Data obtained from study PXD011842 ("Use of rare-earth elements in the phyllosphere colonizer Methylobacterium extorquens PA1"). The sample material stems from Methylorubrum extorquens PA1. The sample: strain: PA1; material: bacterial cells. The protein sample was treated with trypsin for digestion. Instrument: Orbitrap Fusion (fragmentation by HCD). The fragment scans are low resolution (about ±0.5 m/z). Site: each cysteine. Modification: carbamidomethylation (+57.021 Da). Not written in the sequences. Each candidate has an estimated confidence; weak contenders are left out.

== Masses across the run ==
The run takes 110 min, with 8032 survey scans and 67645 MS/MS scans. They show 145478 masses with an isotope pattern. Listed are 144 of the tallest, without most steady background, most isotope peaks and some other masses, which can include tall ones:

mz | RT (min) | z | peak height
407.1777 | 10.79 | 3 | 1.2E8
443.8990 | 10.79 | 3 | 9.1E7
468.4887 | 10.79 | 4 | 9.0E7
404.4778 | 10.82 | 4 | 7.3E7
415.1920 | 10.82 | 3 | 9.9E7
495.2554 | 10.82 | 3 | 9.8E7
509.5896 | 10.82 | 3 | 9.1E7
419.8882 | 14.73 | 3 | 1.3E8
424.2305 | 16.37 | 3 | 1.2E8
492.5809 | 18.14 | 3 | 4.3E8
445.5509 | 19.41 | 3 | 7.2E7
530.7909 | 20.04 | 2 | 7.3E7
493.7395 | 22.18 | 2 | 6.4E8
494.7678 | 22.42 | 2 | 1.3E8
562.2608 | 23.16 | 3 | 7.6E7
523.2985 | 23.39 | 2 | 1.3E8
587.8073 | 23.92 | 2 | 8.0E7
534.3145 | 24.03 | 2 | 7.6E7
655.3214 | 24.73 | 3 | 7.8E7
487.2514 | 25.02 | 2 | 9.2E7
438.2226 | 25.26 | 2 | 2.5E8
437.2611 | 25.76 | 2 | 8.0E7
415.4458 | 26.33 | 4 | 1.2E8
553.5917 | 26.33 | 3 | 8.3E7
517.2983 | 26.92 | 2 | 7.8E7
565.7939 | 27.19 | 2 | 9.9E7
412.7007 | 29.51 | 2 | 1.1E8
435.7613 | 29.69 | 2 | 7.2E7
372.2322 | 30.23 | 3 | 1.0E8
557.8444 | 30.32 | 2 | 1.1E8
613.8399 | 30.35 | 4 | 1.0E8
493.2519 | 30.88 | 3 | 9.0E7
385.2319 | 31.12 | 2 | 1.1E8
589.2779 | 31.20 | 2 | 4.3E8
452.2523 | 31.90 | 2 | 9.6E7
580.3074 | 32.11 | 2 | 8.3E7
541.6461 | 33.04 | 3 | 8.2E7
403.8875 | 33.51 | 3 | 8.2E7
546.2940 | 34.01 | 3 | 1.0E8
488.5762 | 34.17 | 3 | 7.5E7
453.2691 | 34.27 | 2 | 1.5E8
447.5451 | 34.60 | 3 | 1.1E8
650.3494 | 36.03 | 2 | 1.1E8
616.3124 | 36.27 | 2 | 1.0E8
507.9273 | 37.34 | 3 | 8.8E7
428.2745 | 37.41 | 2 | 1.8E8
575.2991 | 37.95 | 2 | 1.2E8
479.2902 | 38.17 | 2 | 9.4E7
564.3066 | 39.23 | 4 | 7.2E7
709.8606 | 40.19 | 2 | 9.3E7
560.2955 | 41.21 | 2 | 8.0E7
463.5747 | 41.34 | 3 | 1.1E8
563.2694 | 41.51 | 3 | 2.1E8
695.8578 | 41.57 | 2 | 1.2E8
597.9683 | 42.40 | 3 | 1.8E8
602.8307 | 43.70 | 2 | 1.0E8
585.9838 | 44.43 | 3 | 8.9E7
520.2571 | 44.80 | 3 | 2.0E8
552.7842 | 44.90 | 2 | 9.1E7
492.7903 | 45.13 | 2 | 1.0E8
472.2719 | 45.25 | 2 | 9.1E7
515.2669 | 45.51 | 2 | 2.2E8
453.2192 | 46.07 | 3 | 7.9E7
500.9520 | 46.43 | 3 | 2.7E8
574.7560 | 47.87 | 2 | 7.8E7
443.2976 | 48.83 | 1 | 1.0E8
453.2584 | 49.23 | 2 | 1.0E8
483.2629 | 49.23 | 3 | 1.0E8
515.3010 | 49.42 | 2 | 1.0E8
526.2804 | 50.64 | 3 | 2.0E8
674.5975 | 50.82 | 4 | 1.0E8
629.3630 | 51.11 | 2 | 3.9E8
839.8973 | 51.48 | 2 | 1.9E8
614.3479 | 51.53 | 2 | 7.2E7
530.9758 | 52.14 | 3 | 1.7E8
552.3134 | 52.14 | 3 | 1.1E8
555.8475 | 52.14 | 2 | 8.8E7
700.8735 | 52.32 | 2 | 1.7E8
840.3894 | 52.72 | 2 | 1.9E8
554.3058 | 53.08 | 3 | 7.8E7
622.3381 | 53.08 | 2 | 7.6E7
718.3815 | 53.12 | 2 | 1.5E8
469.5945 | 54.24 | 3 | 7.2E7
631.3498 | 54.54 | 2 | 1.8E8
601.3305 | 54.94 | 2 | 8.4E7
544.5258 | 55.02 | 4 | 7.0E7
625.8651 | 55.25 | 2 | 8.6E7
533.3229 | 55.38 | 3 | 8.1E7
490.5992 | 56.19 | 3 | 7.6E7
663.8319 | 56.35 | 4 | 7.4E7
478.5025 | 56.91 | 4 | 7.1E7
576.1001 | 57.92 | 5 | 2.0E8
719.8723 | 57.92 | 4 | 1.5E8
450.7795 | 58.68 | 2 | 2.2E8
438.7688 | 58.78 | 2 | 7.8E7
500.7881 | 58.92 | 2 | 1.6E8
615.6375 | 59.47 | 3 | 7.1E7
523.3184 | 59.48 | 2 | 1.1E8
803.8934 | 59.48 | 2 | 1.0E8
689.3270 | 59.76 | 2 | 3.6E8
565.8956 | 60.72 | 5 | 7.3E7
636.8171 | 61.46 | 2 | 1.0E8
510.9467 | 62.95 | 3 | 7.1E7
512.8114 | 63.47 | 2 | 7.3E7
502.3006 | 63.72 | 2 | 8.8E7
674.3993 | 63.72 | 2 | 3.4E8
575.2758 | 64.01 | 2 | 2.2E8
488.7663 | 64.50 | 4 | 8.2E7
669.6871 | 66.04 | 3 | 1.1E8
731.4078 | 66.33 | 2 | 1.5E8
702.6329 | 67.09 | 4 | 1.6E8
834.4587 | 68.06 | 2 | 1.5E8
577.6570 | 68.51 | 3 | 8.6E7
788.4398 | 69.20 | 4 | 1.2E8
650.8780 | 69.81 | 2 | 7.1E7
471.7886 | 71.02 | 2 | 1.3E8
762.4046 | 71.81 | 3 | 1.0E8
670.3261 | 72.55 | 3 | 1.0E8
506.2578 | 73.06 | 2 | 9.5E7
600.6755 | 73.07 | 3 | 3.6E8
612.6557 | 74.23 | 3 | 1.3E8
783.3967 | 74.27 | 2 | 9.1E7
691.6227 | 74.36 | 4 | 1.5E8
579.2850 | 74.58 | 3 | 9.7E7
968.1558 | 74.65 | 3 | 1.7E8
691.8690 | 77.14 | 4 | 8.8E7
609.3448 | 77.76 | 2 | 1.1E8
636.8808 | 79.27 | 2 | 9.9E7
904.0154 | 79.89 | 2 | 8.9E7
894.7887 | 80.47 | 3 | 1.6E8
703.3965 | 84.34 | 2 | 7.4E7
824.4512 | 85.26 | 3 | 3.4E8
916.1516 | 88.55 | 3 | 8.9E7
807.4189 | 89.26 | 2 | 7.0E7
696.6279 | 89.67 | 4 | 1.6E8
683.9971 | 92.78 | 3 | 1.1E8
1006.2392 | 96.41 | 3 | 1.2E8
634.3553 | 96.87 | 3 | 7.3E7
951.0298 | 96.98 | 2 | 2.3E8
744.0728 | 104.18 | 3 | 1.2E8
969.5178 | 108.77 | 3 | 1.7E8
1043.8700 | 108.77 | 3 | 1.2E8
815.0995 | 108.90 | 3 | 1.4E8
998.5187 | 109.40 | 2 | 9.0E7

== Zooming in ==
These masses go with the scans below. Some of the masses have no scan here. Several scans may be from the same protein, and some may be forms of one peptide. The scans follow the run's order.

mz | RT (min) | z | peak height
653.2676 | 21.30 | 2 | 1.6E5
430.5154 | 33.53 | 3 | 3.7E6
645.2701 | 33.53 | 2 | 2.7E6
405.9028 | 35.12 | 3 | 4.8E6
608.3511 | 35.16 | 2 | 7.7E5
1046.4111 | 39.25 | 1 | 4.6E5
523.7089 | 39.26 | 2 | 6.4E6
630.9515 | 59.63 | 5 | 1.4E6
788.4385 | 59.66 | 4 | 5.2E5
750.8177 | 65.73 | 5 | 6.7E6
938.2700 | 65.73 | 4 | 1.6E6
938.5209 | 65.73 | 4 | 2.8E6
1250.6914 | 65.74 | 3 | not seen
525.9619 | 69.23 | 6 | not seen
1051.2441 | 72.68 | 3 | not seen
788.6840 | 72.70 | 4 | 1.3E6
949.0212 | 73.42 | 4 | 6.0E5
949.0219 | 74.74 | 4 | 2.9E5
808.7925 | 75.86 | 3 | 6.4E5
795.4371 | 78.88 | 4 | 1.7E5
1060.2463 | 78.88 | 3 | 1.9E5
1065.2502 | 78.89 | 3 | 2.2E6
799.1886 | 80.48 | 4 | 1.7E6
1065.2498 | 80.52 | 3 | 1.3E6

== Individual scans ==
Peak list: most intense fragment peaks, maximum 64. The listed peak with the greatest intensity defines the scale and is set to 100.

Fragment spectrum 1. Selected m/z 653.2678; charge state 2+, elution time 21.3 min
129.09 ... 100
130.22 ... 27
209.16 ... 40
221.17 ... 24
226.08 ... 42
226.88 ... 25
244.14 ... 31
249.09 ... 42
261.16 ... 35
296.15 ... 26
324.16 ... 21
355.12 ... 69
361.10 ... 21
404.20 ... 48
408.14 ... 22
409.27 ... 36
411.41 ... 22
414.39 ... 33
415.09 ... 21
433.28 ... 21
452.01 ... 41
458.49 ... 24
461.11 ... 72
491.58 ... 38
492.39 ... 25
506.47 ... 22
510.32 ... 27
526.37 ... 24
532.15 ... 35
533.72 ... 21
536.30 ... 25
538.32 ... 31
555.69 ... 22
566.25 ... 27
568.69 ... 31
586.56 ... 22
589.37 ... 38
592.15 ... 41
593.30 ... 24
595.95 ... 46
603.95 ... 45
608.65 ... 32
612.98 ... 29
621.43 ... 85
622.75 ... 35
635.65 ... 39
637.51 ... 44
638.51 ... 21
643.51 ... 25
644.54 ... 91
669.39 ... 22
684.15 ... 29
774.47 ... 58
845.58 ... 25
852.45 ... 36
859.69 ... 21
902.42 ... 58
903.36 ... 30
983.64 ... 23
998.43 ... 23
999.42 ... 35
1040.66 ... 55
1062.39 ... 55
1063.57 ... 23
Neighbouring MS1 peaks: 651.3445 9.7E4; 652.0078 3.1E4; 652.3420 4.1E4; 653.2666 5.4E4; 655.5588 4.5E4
Marked peaks:
y2+ +NK 261.16
y3+ +M[Oxidation] 408.14
y7+ 902.42
y7++ 452.01
y8+ +C 1062.39
y9++ +K 595.95
b2+ +DK 244.14
b3+ +C 404.20
y1-H2O+ 129.09
b2-H2O+ 226.08
prec-H2O++ 644.54
y7+ M+1 903.36
y8+ M+1 1063.57
Leading candidate: DKCSMFEM[Oxidation]NK (prob. 0.95)
From: DM2 domain-containing protein (BK022_22630, A0A1S1P1F2, Methylorubrum extorquens)

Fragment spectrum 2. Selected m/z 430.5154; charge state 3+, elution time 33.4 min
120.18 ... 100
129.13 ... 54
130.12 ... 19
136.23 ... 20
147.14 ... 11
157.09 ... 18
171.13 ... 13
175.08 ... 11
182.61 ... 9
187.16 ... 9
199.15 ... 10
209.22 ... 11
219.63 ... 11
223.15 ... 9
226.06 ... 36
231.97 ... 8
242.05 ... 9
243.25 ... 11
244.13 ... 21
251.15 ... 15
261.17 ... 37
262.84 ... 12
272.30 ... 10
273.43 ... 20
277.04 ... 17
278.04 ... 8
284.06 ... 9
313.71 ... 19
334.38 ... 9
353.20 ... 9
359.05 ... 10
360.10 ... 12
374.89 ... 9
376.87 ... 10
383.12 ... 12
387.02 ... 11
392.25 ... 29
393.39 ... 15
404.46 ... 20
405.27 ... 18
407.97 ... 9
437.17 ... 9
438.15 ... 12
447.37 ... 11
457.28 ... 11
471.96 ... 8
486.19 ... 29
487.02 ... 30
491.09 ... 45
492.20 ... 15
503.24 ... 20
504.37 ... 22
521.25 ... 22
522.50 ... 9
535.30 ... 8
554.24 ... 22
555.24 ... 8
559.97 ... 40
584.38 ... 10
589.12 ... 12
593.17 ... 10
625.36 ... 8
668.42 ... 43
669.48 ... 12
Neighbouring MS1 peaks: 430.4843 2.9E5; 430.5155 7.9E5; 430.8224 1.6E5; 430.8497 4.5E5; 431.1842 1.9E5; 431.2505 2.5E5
Against scan 1, the neutral mass is about 16.00 Da lighter. Recurring here: scan 1's b2+ and y2+. Moved by the same mass: that scan's y3+ to 392.25.
Marked peaks:
y1+ +K 147.14
y2+ +N 261.17
y3+ +M 392.25
y4+ +E 521.25
y5+ +F 668.42
b2+ +DK 244.13
b4+ +CS 491.09
y1-H2O+ 129.13
y4-H2O+ 503.24
b2-H2O+ 226.06
imm F 120.18
b4+ M+1 492.20
y5+ M+1 669.48
Leading candidate: DKCSMFEMNK (prob. 0.99)
From: DM2 domain-containing protein (BK022_22630, A0A1S1P1F2, Methylorubrum extorquens)

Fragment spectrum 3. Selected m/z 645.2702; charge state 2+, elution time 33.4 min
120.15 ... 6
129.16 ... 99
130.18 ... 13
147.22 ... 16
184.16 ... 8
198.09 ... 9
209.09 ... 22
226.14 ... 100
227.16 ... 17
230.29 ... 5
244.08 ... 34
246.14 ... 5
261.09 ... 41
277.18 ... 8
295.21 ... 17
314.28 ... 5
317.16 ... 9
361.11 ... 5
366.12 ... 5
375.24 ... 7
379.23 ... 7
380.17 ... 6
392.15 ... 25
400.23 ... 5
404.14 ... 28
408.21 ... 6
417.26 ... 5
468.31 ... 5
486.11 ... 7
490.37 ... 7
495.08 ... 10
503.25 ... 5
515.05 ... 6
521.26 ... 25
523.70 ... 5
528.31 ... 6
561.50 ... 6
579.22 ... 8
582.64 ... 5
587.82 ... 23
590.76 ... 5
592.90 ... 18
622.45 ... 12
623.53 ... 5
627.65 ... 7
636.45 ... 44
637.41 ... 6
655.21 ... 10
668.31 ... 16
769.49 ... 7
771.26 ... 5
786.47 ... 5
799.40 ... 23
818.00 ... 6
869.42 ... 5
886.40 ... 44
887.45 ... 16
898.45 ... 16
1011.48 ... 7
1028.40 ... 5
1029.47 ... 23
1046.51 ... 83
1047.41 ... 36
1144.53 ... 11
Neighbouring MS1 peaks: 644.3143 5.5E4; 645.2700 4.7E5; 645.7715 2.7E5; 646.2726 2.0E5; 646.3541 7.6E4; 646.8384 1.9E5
The same neutral mass as scan 2, at another charge and at about the same time. The peaks in common include that scan's b2+, y1+, y2+, y3+, y4+ and y5+.
Marked peaks:
y1+ +K 147.22
y2+ +N 261.09
y3+ +M 392.15
y4+ +E 521.26
y5+ +F 668.31
y6+ +M 799.40
y6++ 400.23
y7+ +S 886.40
y8+ +C 1046.51
y8++ 523.70
y9++ +K 587.82
b2+ +DK 244.08
b3+ +C 404.14
b5+ +SM 622.45
b6+ +F 769.49
b7+ +E 898.45
b8+ +M 1029.47
y1-H2O+ 129.16
y3-NH3+ 375.24
y4-H2O+ 503.25
y7-NH3+ 869.42
y8-H2O+ 1028.40
b2-H2O+ 226.14
b8-H2O+ 1011.48
prec-H2O++ 636.45
imm F 120.15
b5+ M+1 623.53
y7+ M+1 887.45
y8+ M+1 1047.41
Leading candidate: DKCSMFEMNK (prob. 0.99)
From: DM2 domain-containing protein (BK022_22630, A0A1S1P1F2, Methylorubrum extorquens)

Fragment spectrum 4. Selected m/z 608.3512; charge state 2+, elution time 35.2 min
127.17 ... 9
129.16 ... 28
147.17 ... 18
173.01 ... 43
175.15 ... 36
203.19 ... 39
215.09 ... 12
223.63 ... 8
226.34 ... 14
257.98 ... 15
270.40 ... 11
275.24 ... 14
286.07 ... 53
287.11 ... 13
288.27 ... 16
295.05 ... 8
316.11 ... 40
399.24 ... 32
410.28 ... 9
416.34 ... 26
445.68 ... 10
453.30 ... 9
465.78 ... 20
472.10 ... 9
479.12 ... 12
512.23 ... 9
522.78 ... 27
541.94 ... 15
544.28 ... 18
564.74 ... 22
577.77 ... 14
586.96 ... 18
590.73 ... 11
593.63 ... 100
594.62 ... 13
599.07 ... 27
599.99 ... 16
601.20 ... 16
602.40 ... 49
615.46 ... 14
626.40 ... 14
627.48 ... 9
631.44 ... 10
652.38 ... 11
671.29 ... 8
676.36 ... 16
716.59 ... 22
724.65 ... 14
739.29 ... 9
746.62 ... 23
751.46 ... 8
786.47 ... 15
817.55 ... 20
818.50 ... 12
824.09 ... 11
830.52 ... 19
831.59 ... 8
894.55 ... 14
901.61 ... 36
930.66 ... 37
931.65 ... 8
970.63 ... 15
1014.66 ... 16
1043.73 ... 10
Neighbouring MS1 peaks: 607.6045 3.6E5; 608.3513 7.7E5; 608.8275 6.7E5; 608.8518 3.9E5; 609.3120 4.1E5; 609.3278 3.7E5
Marked peaks:
y1+ +K 147.17
y2+ +K 275.24
y5+ +DKL 631.44
y5++ 316.11
y6+ +D 746.62
y7+ +A 817.55
y8+ +L 930.66
y9+ +I 1043.73
b1+ +[Carbamyl]-E 173.01
b2+ +I 286.07
b3+ +L 399.24
y1-H2O+ 129.16
y7+ M+1 818.50
y8+ M+1 931.65
Leading candidate: [Carbamyl]-EILADDKLKK (prob. 0.90)
From: DM2 domain-containing protein (BK022_22630, A0A1S1P1F2, Methylorubrum extorquens)

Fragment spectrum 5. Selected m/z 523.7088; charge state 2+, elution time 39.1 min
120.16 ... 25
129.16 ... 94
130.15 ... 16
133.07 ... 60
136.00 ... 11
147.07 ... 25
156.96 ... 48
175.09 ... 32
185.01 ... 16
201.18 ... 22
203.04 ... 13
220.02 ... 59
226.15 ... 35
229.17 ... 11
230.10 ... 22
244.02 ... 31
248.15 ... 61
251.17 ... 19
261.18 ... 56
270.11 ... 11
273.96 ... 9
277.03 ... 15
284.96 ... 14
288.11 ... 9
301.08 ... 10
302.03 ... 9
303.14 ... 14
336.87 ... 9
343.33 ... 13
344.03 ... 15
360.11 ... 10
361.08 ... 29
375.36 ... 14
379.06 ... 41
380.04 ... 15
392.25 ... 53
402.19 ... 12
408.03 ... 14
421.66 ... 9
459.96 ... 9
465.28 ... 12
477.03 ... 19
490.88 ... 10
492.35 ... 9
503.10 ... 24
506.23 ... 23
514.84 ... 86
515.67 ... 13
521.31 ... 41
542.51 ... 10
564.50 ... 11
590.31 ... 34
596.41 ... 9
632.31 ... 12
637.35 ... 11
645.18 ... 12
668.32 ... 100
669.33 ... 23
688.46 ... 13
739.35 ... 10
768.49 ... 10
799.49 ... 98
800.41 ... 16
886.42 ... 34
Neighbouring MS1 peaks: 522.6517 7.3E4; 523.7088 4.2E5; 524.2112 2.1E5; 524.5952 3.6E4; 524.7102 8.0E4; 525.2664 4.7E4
Compared with scan 2, the neutral mass is about 243.12 Da lighter. The peaks in common include that scan's y1+, y2+, y3+, y4+ and y5+. Shifted by that mass: scan 2's b4+ to 248.15 (b2+ here).
Marked peaks:
y1+ +K 147.07
y2+ +N 261.18
y3+ +M 392.25
y4+ +E 521.31
y5+ +F 668.32
y6+ +M 799.49
y7+ +S 886.42
b2+ +CS 248.15
b3+ +M 379.06
y1-H2O+ 129.16
b2-H2O+ 230.10
b3-H2O+ 361.08
a1+ 133.07
a2+ 220.02
prec-H2O++ 514.84
imm F 120.16
b3+ M+1 380.04
y5+ M+1 669.33
y6+ M+1 800.41
Leading candidate: CSMFEMNK (prob. 0.99)
From: DM2 domain-containing protein (BK022_22630, A0A1S1P1F2, Methylorubrum extorquens)

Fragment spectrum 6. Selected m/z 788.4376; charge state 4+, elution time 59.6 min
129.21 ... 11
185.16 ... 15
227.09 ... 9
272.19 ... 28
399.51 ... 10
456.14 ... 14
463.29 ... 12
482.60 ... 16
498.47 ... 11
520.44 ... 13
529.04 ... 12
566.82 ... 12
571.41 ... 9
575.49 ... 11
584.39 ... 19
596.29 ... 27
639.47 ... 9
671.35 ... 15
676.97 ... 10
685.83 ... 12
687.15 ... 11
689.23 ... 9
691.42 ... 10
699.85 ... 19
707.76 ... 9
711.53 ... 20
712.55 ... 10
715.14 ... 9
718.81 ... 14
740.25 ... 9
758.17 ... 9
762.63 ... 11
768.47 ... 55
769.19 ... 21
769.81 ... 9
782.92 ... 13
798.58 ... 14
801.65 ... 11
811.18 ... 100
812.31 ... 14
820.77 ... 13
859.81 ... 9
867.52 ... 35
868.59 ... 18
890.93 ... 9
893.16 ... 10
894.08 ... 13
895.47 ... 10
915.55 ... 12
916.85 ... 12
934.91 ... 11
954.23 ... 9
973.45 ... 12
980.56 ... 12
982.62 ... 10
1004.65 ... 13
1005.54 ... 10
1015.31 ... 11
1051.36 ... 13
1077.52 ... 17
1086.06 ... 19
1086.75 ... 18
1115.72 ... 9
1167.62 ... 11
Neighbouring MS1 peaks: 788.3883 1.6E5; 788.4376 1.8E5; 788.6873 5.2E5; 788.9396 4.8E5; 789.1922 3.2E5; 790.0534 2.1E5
Marked peaks:
y2+ +PR 272.19
y6+ 711.53
y7+ +G 768.47
y8+ +V 867.52
y9+ +I 980.56
b9+ 798.58
b11++ +LQ 520.44
b12+ +Q 1167.62
b12++ 584.39
b18++ 894.08
b20++ +EL 1015.31
b22++ +AA 1086.06
y5+ or b7-NH3+ 596.29
y6+ M+1 712.55
y8+ M+1 868.59
Leading candidate: AASGTKPNALQQPLKPSPELAAIVGDNPLPR (prob. 0.99)
From: DM2 domain-containing protein (BK022_22630, A0A1S1P1F2, Methylorubrum extorquens)

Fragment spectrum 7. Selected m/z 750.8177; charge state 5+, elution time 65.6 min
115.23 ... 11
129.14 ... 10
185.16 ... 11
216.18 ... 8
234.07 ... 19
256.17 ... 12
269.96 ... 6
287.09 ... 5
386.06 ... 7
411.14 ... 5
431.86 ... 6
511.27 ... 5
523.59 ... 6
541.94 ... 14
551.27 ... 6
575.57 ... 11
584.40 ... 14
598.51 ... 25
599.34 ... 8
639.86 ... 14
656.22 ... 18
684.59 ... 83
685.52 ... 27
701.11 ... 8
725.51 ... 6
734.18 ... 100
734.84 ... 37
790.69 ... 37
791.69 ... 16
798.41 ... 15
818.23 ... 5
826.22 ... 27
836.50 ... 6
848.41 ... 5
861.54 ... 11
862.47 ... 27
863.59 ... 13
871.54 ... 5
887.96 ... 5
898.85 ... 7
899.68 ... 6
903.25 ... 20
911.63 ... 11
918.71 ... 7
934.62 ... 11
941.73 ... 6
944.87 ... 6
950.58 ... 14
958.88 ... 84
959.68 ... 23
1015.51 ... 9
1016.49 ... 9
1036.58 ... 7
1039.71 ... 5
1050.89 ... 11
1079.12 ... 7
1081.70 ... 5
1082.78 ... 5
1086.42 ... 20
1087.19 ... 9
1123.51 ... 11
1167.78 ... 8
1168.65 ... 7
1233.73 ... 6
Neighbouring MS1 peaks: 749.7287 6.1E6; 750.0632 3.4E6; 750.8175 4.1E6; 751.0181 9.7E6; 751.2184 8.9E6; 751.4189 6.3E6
Compared with scan 6, the neutral mass is about 599.33 Da heavier. Recurring here: that scan's b9+, b12+, b12++, b20++ and b22++. Shifted by that mass: that scan's y2+ to 871.54 (y8+ here).
Marked peaks:
y2+ +SK 234.07
y8+ 871.54
y10+ +PL 1081.70
y11++ +N 598.51
y13++ +GD 684.59
y14++ +V 734.18
y15++ +I 790.69
y16++ +A 826.22
y17++ +A 861.54
y22++ 1123.51
y31+++ 1079.12
b4+ 287.09
b9+ 798.41
b10+ +L 911.63
b11+ +Q 1039.71
b12+ +Q 1167.78
b12++ 584.40
b19++ 958.88
b20++ +L 1015.51
b21++ +A 1050.89
b22++ +A 1086.42
y1-H2O+ 129.14
y2-H2O+ 216.18
a2+ 115.23
b12+ M+1 1168.65
Leading candidate: AASGTKPNALQQPLKPSPELAAIVGDNPLPRGEVVSK (prob. 0.99)
From: DM2 domain-containing protein (BK022_22630, A0A1S1P1F2, Methylorubrum extorquens)

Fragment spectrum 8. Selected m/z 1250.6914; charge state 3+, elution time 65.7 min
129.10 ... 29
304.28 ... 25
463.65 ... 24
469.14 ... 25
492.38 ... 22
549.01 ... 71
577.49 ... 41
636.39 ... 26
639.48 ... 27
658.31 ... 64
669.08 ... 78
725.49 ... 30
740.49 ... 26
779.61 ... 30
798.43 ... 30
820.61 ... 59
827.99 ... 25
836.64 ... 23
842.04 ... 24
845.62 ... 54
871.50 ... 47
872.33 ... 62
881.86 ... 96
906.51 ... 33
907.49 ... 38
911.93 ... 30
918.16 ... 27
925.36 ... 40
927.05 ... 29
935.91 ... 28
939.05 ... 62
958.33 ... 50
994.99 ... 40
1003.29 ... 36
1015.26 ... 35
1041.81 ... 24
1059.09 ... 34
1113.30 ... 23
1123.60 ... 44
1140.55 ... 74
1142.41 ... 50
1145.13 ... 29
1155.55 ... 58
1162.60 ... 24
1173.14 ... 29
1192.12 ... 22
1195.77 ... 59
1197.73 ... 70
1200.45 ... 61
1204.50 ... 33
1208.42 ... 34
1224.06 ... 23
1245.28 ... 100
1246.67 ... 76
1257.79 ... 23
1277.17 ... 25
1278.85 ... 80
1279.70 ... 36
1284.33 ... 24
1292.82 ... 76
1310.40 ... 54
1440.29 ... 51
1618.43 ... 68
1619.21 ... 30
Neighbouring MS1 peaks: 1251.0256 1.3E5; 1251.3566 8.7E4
The same neutral mass as scan 7, in a different charge state and at about the same time. Recurring here: scan 7's b9+, b20++, y8+ and y22++.
Marked peaks:
y8+ 871.50
y11+ +NPL 1195.77
y18++ 918.16
y22++ 1123.60
y33+++ 1155.55
b9+ 798.43
b17++ 845.62
b19++ +PE 958.33
b19+++ 639.48
b20++ +L 1015.26
b23++ +AAI 1142.41
b24++ +V 1192.12
b29++ 1440.29
b35+++ 1173.14
y1-H2O+ 129.10
b13-H2O+ 1246.67
b17-H2O++ 836.64
b21-H2O++ 1041.81
Leading candidate: AASGTKPNALQQPLKPSPELAAIVGDNPLPRGEVVSK (prob. 0.90)
From: DM2 domain-containing protein (BK022_22630, A0A1S1P1F2, Methylorubrum extorquens)

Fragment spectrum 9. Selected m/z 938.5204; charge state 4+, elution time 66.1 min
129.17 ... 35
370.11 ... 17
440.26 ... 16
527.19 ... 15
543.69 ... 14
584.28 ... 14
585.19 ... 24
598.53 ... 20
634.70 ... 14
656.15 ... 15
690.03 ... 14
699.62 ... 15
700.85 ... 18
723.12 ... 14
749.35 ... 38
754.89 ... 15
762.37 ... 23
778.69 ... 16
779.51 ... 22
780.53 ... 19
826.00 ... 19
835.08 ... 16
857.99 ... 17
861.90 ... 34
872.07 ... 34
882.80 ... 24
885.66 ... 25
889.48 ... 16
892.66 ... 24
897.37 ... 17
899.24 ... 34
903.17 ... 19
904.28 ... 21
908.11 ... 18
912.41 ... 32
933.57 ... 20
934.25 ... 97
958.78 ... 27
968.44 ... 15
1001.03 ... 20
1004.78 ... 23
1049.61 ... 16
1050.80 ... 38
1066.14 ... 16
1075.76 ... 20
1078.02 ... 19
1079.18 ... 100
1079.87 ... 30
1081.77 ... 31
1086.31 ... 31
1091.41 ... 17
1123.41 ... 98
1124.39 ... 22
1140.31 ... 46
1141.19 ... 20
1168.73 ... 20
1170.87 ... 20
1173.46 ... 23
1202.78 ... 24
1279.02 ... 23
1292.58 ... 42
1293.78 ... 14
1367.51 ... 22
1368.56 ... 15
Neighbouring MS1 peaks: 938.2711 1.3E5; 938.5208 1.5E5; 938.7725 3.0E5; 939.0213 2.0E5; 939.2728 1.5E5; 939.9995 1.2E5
Marked peaks:
y10+ 1081.77
y11++ +N 598.53
y12++ +D 656.15
y13+ +G 1367.51
y16++ +AIV 826.00
y22++ 1123.41
y22+++ 749.35
y25++ +PLK 1292.58
y31+++ 1079.18
b12++ 584.28
b19++ 958.78
b21++ +LA 1050.80
b21+++ 700.85
b22++ +A 1086.31
b23+++ +I 762.37
b34+++ 1140.31
y1-H2O+ 129.17
b5-H2O+ 370.11
y25+++ or y17++ 861.90
y13+ M+1 1368.56
Leading candidate: AASGTKPNALQQPLKPSPELAAIVGDNPLPRGEVVSK at M+1 (prob. 0.85)
From: DM2 domain-containing protein (BK022_22630, A0A1S1P1F2, Methylorubrum extorquens)

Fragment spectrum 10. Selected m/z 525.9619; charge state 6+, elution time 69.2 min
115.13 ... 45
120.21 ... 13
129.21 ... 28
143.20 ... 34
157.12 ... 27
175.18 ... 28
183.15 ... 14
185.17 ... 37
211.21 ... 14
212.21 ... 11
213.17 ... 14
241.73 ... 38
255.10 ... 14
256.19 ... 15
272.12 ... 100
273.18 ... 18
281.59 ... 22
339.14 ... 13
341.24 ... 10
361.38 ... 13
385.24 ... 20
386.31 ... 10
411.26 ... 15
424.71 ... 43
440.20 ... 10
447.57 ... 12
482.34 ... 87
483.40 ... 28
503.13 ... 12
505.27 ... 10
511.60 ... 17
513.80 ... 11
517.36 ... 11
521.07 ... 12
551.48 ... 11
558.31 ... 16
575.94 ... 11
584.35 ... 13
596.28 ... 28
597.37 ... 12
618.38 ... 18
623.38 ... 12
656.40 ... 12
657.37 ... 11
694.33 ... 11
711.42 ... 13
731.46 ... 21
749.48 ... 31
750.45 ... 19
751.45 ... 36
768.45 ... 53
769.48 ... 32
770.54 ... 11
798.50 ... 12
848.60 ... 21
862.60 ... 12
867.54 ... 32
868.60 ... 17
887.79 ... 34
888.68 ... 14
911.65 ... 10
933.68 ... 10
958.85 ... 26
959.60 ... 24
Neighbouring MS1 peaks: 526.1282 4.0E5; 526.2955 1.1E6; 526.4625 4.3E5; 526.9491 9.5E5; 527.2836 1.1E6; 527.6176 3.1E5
The same neutral mass as scan 6, in a different charge state, but 10 min later. The peaks in common include scan 6's b9+, b12++, y2+, y6+, y7+ and y8+.
Marked peaks:
y1+ +R 175.18
y2+ +P 272.12
y3+ +L 385.24
y4+ +P 482.34
y4++ 241.73
y6+ +DN 711.42
y7+ +G 768.45
y8+ +V 867.54
y12++ 618.38
y14++ +PE 731.46
y17++ +KPS 887.79
b2+ +AA 143.20
b9+ 798.50
b10+ +L 911.65
b12++ +QQ 584.35
b19++ 958.85
y1-H2O+ 157.12
y7-NH3+ 751.45
a2+ 115.13
y4+ M+1 483.40
y7+ M+1 769.48
y8+ M+1 868.60
Leading candidate: AASGTKPNALQQPLKPSPELAAIVGDNPLPR (prob. 0.99)
From: DM2 domain-containing protein (BK022_22630, A0A1S1P1F2, Methylorubrum extorquens)

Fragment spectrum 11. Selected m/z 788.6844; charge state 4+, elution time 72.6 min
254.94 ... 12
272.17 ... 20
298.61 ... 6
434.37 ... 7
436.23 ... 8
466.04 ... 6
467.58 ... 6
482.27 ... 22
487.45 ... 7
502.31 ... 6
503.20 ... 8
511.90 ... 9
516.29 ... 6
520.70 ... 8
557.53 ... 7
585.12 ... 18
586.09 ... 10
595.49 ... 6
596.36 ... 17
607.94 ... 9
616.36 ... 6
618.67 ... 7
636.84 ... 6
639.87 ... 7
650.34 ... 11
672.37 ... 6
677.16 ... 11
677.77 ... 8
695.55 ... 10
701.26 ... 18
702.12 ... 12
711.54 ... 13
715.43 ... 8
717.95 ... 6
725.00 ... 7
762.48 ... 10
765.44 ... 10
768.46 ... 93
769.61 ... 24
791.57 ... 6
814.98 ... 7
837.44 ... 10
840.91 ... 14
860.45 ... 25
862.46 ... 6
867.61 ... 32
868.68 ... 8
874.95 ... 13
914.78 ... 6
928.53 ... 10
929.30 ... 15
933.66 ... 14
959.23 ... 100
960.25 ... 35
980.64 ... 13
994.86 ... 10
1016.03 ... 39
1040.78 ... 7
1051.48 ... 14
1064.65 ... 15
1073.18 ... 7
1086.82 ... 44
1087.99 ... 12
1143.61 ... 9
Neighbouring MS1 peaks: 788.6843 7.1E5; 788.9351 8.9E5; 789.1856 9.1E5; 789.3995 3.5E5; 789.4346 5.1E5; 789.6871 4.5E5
Compared with scan 10, this peptide measures about 0.98 Da heavier. Recurring here: scan 10's b19++, y2+, y4+, y6+, y7+, y8+ and y12++.
Marked peaks:
y2+ +PR 272.17
y4+ +PL 482.27
y5+ +N 596.36
y6+ +D 711.54
y7+ +G 768.46
y8+ +V 867.61
y8++ 434.37
y9+ +I 980.64
y12++ +LAA 618.67
b6+ 516.29
b11++ 520.70
b12++ +Q 585.12
b19++ 959.23
b20++ +L 1016.03
b21+++ +A 701.26
b22++ +A 1086.82
b23++ +I 1143.61
b7-H2O+ 595.49
y10+ or b21++ 1051.48
y7+ M+1 769.61
y8+ M+1 868.68
Leading candidate: AASGTKPN[Deamidated]ALQQPLKPSPELAAIVGDNPLPR (prob. 0.60); else AASGTKPNALQ[Deamidated]QPLKPSPELAAIVGDNPLPR (prob. 0.20)
Positional isomers that this scan does not fully resolve.
From: DM2 domain-containing protein (BK022_22630, A0A1S1P1F2, Methylorubrum extorquens)

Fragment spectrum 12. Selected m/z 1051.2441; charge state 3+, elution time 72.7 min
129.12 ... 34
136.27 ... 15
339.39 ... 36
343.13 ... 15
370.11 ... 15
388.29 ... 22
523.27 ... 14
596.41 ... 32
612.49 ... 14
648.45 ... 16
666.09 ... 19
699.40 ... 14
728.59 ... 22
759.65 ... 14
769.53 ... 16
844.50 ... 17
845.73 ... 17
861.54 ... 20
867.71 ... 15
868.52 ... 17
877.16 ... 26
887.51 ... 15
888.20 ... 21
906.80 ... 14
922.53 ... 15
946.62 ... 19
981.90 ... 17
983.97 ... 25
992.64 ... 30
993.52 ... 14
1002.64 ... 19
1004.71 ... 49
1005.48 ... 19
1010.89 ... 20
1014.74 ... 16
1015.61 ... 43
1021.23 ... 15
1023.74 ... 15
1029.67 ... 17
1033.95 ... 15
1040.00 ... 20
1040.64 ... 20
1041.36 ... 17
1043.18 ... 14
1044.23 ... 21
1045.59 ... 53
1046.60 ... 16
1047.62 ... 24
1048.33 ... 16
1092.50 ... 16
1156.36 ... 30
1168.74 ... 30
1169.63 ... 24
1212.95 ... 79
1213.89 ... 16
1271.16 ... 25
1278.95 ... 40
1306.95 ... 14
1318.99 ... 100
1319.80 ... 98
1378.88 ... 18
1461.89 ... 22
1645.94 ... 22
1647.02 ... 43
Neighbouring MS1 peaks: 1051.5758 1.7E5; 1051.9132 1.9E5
Marked peaks:
y5+ 596.41
y14+ 1461.89
y16+ +PS 1645.94
y17++ +K 887.51
y19++ +PL 992.64
y23++ 1212.95
y25++ +PN[Deamidated] 1318.99
y26+++ +K 922.53
b5+ 388.29
b8+ +KPN[Deamidated] 728.59
b11+ +ALQ 1040.64
b12+ +Q 1168.74
b14+ +PL 1378.88
b20++ 1015.61
b26++ 1278.95
prec-H2O+++ 1045.59
b12+ M+1 1169.63
Leading candidate: AASGTKPN[Deamidated]ALQQPLKPSPELAAIVGDNPLPR (prob. 0.45)
From: DM2 domain-containing protein (BK022_22630, A0A1S1P1F2, Methylorubrum extorquens), if the peptide is right

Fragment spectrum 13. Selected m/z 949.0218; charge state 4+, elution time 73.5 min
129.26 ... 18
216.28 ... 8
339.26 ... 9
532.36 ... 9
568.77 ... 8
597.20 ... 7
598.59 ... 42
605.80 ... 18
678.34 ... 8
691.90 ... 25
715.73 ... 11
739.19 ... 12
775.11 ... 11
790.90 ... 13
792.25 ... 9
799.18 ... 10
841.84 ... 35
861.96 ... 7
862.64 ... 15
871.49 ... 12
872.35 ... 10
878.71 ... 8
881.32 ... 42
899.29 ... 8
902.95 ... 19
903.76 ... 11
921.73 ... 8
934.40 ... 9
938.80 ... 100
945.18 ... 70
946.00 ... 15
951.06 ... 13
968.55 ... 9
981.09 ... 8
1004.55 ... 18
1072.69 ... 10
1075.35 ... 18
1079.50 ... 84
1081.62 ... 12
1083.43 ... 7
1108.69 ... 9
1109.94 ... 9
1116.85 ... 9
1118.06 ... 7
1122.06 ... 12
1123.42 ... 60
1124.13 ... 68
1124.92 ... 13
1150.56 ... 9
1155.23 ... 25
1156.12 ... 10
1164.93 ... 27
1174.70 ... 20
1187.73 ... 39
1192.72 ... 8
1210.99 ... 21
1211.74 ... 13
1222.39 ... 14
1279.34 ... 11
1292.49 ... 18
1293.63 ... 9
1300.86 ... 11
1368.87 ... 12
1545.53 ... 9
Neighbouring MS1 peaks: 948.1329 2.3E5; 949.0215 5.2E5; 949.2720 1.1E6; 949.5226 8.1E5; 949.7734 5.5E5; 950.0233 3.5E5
Marked peaks:
y8+ 871.49
y10+ +PL 1081.62
y11++ +N 598.59
y22++ 1123.42
y25++ +PLK 1292.49
y34+++ 1174.70
b12++ 605.80
b15++ +PLK 775.11
b12-H2O+ 1192.72
Leading candidate: [Carbamyl]-AASGTKPNALQQPLKPSPELAAIVGDNPLPRGEVVSK (prob. 0.25)
From: DM2 domain-containing protein (BK022_22630, A0A1S1P1F2, Methylorubrum extorquens), if the peptide is right

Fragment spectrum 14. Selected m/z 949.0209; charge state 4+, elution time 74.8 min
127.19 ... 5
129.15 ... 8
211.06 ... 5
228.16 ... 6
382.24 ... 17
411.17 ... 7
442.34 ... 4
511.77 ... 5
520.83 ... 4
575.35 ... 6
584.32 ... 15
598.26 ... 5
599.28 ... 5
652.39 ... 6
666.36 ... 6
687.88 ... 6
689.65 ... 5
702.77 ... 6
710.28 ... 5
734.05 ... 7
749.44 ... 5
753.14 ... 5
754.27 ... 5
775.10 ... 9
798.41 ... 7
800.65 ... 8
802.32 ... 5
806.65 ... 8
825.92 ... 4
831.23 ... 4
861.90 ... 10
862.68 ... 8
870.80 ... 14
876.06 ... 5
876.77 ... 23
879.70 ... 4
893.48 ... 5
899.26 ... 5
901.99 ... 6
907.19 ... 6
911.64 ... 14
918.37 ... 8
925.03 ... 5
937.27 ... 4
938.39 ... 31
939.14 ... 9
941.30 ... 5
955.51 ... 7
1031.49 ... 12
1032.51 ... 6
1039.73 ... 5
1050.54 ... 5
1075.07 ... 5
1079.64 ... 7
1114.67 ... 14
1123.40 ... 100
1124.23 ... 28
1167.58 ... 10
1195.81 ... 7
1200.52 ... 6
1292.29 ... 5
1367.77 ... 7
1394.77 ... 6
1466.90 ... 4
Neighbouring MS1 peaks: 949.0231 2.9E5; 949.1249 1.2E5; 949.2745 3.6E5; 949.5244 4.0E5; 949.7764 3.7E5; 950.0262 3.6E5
Marked peaks:
y11+ 1195.81
y13+ +GD 1367.77
y14+ +V 1466.90
y14++ 734.05
y17++ +AAI 861.90
y20++ +PEL 1031.49
y22++ +PS 1123.40
b9+ 798.41
b10+ +L 911.64
b11+ +Q 1039.73
b12+ +Q 1167.58
b12++ 584.32
b14++ +PL 689.65
b15++ +K[Carbamyl] 775.10
y1-H2O+ 129.15
b10-H2O+ 893.48
Leading candidate: AASGTKPNALQQPLK[Carbamyl]PSPELAAIVGDNPLPRGEVVSK (prob. 0.40)
From: DM2 domain-containing protein (BK022_22630, A0A1S1P1F2, Methylorubrum extorquens), if the peptide is right

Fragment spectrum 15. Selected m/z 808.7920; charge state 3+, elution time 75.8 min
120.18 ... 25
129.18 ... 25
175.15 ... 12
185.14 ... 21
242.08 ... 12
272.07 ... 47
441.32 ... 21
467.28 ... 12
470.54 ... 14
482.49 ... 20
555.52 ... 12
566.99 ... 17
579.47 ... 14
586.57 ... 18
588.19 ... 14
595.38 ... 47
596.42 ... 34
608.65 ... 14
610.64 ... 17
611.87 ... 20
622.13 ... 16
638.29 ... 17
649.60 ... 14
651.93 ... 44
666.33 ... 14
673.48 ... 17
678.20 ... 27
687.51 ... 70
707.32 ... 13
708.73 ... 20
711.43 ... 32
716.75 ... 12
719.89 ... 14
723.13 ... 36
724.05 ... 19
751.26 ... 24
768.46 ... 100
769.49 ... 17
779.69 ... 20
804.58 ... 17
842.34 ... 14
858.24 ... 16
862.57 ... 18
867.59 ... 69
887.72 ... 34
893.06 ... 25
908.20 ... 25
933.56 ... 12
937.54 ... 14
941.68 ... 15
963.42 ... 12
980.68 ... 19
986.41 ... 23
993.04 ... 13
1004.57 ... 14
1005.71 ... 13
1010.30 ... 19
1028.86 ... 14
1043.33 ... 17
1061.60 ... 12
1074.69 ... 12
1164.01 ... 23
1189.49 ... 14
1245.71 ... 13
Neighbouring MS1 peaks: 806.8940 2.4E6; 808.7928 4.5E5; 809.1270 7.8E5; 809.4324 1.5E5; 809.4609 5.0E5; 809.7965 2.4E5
Relative to scan 6, this peptide measures about 726.37 Da lighter. The peaks in common include that scan's y2+, y6+, y7+, y8+ and y9+. Moved by the same mass, divided by the ion's charge: that scan's b12+ to 441.32 (b4+ here), b20++ to 651.93 (b12++ here), b22++ to 723.13 (b14++ here).
Marked peaks:
y1+ +R 175.15
y2+ +P 272.07
y6+ 711.43
y7+ +G 768.46
y8+ +V 867.59
y9+ +I 980.68
y17++ 887.72
y19++ +PL 993.04
b2+ +AL 185.14
b4+ +QQ 441.32
b11++ 595.38
b12++ +L 651.93
b13++ +A 687.51
b14++ +A 723.13
y5-NH3+ 579.47
y4+ or b9++ 482.49
b15++ or b7+ 779.69
y7+ M+1 769.49
Leading candidate: ALQQPLKPSPELAAIVGDNPLPR (prob. 0.99)
From: DM2 domain-containing protein (BK022_22630, A0A1S1P1F2, Methylorubrum extorquens)

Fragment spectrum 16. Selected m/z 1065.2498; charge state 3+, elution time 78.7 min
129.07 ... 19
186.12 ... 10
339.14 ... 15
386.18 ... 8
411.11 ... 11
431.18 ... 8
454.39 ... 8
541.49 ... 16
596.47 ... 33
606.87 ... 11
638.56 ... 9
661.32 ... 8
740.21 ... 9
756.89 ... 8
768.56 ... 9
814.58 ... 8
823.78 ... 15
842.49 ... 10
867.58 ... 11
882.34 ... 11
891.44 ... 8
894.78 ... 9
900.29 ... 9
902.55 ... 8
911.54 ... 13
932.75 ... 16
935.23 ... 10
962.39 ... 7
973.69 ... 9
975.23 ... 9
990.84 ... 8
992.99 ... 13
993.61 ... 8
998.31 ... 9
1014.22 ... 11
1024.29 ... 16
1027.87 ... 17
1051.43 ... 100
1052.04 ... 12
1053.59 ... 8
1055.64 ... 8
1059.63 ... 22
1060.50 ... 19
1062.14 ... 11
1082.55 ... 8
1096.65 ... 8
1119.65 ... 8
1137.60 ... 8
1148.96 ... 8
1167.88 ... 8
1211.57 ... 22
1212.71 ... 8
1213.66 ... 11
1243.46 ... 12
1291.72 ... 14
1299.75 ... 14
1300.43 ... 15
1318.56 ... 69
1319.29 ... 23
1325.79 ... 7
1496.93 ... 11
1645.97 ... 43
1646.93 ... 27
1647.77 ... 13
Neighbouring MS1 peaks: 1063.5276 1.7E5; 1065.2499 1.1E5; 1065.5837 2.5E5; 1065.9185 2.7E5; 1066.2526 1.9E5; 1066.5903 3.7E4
Marked peaks:
y5+ 596.47
y7+ +GD 768.56
y8+ +V 867.58
y10+ +AI 1051.43
y19++ 992.99
y25++ 1318.56
b2+ +[Carbamyl]-AA 186.12
b5+ +SGT 431.18
b11+ 1082.55
b24++ 1213.66
b26++ +GD 1299.75
y9-H2O+ 962.39
y18-H2O++ 935.23
y16++ or b16++ 823.78
y16+ or b16+ 1645.97
prec-H2O+++ 1059.63
Leading candidate: [Carbamyl]-AASGTKPNALQQPLKPSPELAAIVGDNPLPR (prob. 0.35)
From: DM2 domain-containing protein (BK022_22630, A0A1S1P1F2, Methylorubrum extorquens), if the peptide is right

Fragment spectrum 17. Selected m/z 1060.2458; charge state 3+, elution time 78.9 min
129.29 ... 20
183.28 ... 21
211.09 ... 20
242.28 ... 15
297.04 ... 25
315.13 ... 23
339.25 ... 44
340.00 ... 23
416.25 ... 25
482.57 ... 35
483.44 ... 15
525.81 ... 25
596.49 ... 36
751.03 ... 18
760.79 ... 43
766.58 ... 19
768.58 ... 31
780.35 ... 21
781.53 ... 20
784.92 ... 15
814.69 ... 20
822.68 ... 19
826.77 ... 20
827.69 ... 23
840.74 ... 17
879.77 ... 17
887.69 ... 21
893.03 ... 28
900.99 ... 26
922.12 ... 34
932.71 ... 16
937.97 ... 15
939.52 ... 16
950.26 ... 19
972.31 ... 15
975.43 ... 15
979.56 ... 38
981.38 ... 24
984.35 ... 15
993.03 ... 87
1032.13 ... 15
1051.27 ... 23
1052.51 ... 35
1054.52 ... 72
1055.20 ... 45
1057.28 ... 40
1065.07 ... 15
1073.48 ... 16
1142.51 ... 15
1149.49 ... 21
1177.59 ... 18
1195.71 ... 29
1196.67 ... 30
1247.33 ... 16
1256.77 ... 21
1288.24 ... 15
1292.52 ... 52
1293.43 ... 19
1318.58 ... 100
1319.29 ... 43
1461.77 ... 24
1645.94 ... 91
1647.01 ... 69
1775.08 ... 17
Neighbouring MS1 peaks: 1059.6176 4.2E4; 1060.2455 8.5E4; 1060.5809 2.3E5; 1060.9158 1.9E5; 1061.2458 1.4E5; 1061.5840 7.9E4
Compared with scan 10, this peptide measures about 27.99 Da heavier. Shared peaks include that scan's y4+, y7+ and y17++. Moved by the same mass: scan 10's b10+ to 939.52.
Marked peaks:
y4+ 482.57
y5+ +N 596.49
y7+ +GD 768.58
y16+ 1645.94
y17++ +K 887.69
y19++ +PL 993.03
y25++ 1318.58
y26+++ +K 922.12
b4+ 315.13
b5+ +T 416.25
b10+ 939.52
b12+ +QQ 1195.71
b26++ 1292.52
y16-H2O++ 814.69
b12-H2O+ or y22++ 1177.59
y14+ or y28++ 1461.77
prec-H2O+++ 1054.52
y4+ M+1 483.44
y16+ M+1 1647.01
Leading candidate: [Formyl]-AASGTKPNALQQPLKPSPELAAIVGDNPLPR (prob. 0.85)
From: DM2 domain-containing protein (BK022_22630, A0A1S1P1F2, Methylorubrum extorquens)

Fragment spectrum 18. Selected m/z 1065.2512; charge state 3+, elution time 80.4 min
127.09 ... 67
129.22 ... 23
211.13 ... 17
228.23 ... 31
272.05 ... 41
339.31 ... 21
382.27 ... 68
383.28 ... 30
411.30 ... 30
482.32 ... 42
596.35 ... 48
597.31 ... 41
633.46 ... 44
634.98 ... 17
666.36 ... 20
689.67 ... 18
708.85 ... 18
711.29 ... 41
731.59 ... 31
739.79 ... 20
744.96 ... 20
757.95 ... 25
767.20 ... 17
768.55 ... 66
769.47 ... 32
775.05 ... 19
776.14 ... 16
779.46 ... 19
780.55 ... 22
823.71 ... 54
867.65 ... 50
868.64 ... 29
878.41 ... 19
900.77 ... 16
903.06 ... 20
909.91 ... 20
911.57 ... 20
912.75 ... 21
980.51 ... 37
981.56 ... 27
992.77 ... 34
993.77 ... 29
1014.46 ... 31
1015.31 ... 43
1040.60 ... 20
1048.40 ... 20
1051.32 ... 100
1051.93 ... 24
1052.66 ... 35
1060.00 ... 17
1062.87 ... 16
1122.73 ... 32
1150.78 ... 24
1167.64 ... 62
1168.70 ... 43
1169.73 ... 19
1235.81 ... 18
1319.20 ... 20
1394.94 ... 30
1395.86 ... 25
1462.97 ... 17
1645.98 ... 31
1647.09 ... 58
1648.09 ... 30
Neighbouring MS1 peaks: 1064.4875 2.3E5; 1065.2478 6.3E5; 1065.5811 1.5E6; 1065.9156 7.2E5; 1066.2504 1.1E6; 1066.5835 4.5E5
Compared with scan 10, this peptide measures about 43.00 Da heavier. Recurring here: that scan's b10+, y2+, y4+, y6+, y7+ and y14++.
Marked peaks:
y2+ +PR 272.05
y4+ +PL 482.32
y5+ +N 596.35
y6+ +D 711.29
y7+ +G 768.55
y9+ +IV 980.51
y10+ +A 1051.32
y11+ +A 1122.73
y12+ +L 1235.81
y14++ +PE 731.59
y19++ 1014.46
b10+ 911.57
b12+ +QQ 1167.64
b14++ +PL 689.67
b9-H2O+ 780.55
y15++ or b15++ 775.05
y16++ or b16++ 823.71
y16+ or b16+ 1645.98
y7+ M+1 769.47
y9+ M+1 981.56
b12+ M+1 1168.70
Leading candidate: AASGTKPNALQQPLK[Carbamyl]PSPELAAIVGDNPLPR (prob. 0.90)
From: DM2 domain-containing protein (BK022_22630, A0A1S1P1F2, Methylorubrum extorquens)

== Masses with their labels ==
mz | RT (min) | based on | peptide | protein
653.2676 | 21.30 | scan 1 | DKCSMFEM[Oxidation]NK | DM2 domain-containing protein (A0A1S1P1F2)
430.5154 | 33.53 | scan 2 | DKCSMFEMNK | DM2 domain-containing protein (A0A1S1P1F2)
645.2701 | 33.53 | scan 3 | DKCSMFEMNK | DM2 domain-containing protein (A0A1S1P1F2)
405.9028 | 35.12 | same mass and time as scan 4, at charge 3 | [Carbamyl]-EILADDKLKK | DM2 domain-containing protein (A0A1S1P1F2)
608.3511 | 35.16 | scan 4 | [Carbamyl]-EILADDKLKK | DM2 domain-containing protein (A0A1S1P1F2)
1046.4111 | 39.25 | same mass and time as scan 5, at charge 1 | CSMFEMNK | DM2 domain-containing protein (A0A1S1P1F2)
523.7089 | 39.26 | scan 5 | CSMFEMNK | DM2 domain-containing protein (A0A1S1P1F2)
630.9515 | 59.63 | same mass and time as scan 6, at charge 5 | AASGTKPNALQQPLKPSPELAAIVGDNPLPR | DM2 domain-containing protein (A0A1S1P1F2)
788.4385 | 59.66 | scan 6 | AASGTKPNALQQPLKPSPELAAIVGDNPLPR | DM2 domain-containing protein (A0A1S1P1F2)
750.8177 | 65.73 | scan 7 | AASGTKPNALQQPLKPSPELAAIVGDNPLPRGEVVSK | DM2 domain-containing protein (A0A1S1P1F2)
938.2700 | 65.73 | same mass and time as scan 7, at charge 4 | AASGTKPNALQQPLKPSPELAAIVGDNPLPRGEVVSK | DM2 domain-containing protein (A0A1S1P1F2)
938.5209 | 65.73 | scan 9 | AASGTKPNALQQPLKPSPELAAIVGDNPLPRGEVVSK at M+1 | DM2 domain-containing protein (A0A1S1P1F2)
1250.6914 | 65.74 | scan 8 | AASGTKPNALQQPLKPSPELAAIVGDNPLPRGEVVSK | DM2 domain-containing protein (A0A1S1P1F2)
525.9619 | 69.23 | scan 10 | AASGTKPNALQQPLKPSPELAAIVGDNPLPR | DM2 domain-containing protein (A0A1S1P1F2)
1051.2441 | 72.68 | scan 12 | AASGTKPN[Deamidated]ALQQPLKPSPELAAIVGDNPLPR (only a guess) | DM2 domain-containing protein (A0A1S1P1F2), if the peptide is right
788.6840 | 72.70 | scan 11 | AASGTKPN[Deamidated]ALQQPLKPSPELAAIVGDNPLPR (site uncertain) | DM2 domain-containing protein (A0A1S1P1F2)
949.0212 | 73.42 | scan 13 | [Carbamyl]-AASGTKPNALQQPLKPSPELAAIVGDNPLPRGEVVSK (only a guess) | DM2 domain-containing protein (A0A1S1P1F2), if the peptide is right
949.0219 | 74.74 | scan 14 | AASGTKPNALQQPLK[Carbamyl]PSPELAAIVGDNPLPRGEVVSK (only a guess) | DM2 domain-containing protein (A0A1S1P1F2), if the peptide is right
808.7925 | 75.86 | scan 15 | ALQQPLKPSPELAAIVGDNPLPR | DM2 domain-containing protein (A0A1S1P1F2)
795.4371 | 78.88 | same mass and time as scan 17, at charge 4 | [Formyl]-AASGTKPNALQQPLKPSPELAAIVGDNPLPR | DM2 domain-containing protein (A0A1S1P1F2)
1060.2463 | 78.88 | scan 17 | [Formyl]-AASGTKPNALQQPLKPSPELAAIVGDNPLPR | DM2 domain-containing protein (A0A1S1P1F2)
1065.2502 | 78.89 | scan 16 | [Carbamyl]-AASGTKPNALQQPLKPSPELAAIVGDNPLPR (only a guess) | DM2 domain-containing protein (A0A1S1P1F2), if the peptide is right
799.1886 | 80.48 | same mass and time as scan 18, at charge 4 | AASGTKPNALQQPLK[Carbamyl]PSPELAAIVGDNPLPR | DM2 domain-containing protein (A0A1S1P1F2)
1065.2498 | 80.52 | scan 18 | AASGTKPNALQQPLK[Carbamyl]PSPELAAIVGDNPLPR | DM2 domain-containing protein (A0A1S1P1F2)

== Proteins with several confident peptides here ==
- Scans 1, 2, 3, 4, 5, 6, 7, 8, 9, 10, 11, 15, 17 and 18: 6 peptides of DM2 domain-containing protein (BK022_22630, A0A1S1P1F2, Methylorubrum extorquens). These scans cover residues 25-61, 79-88 and 93-102 of its 110 residues. Scans 12, 13, 14 and 16 may belong here too.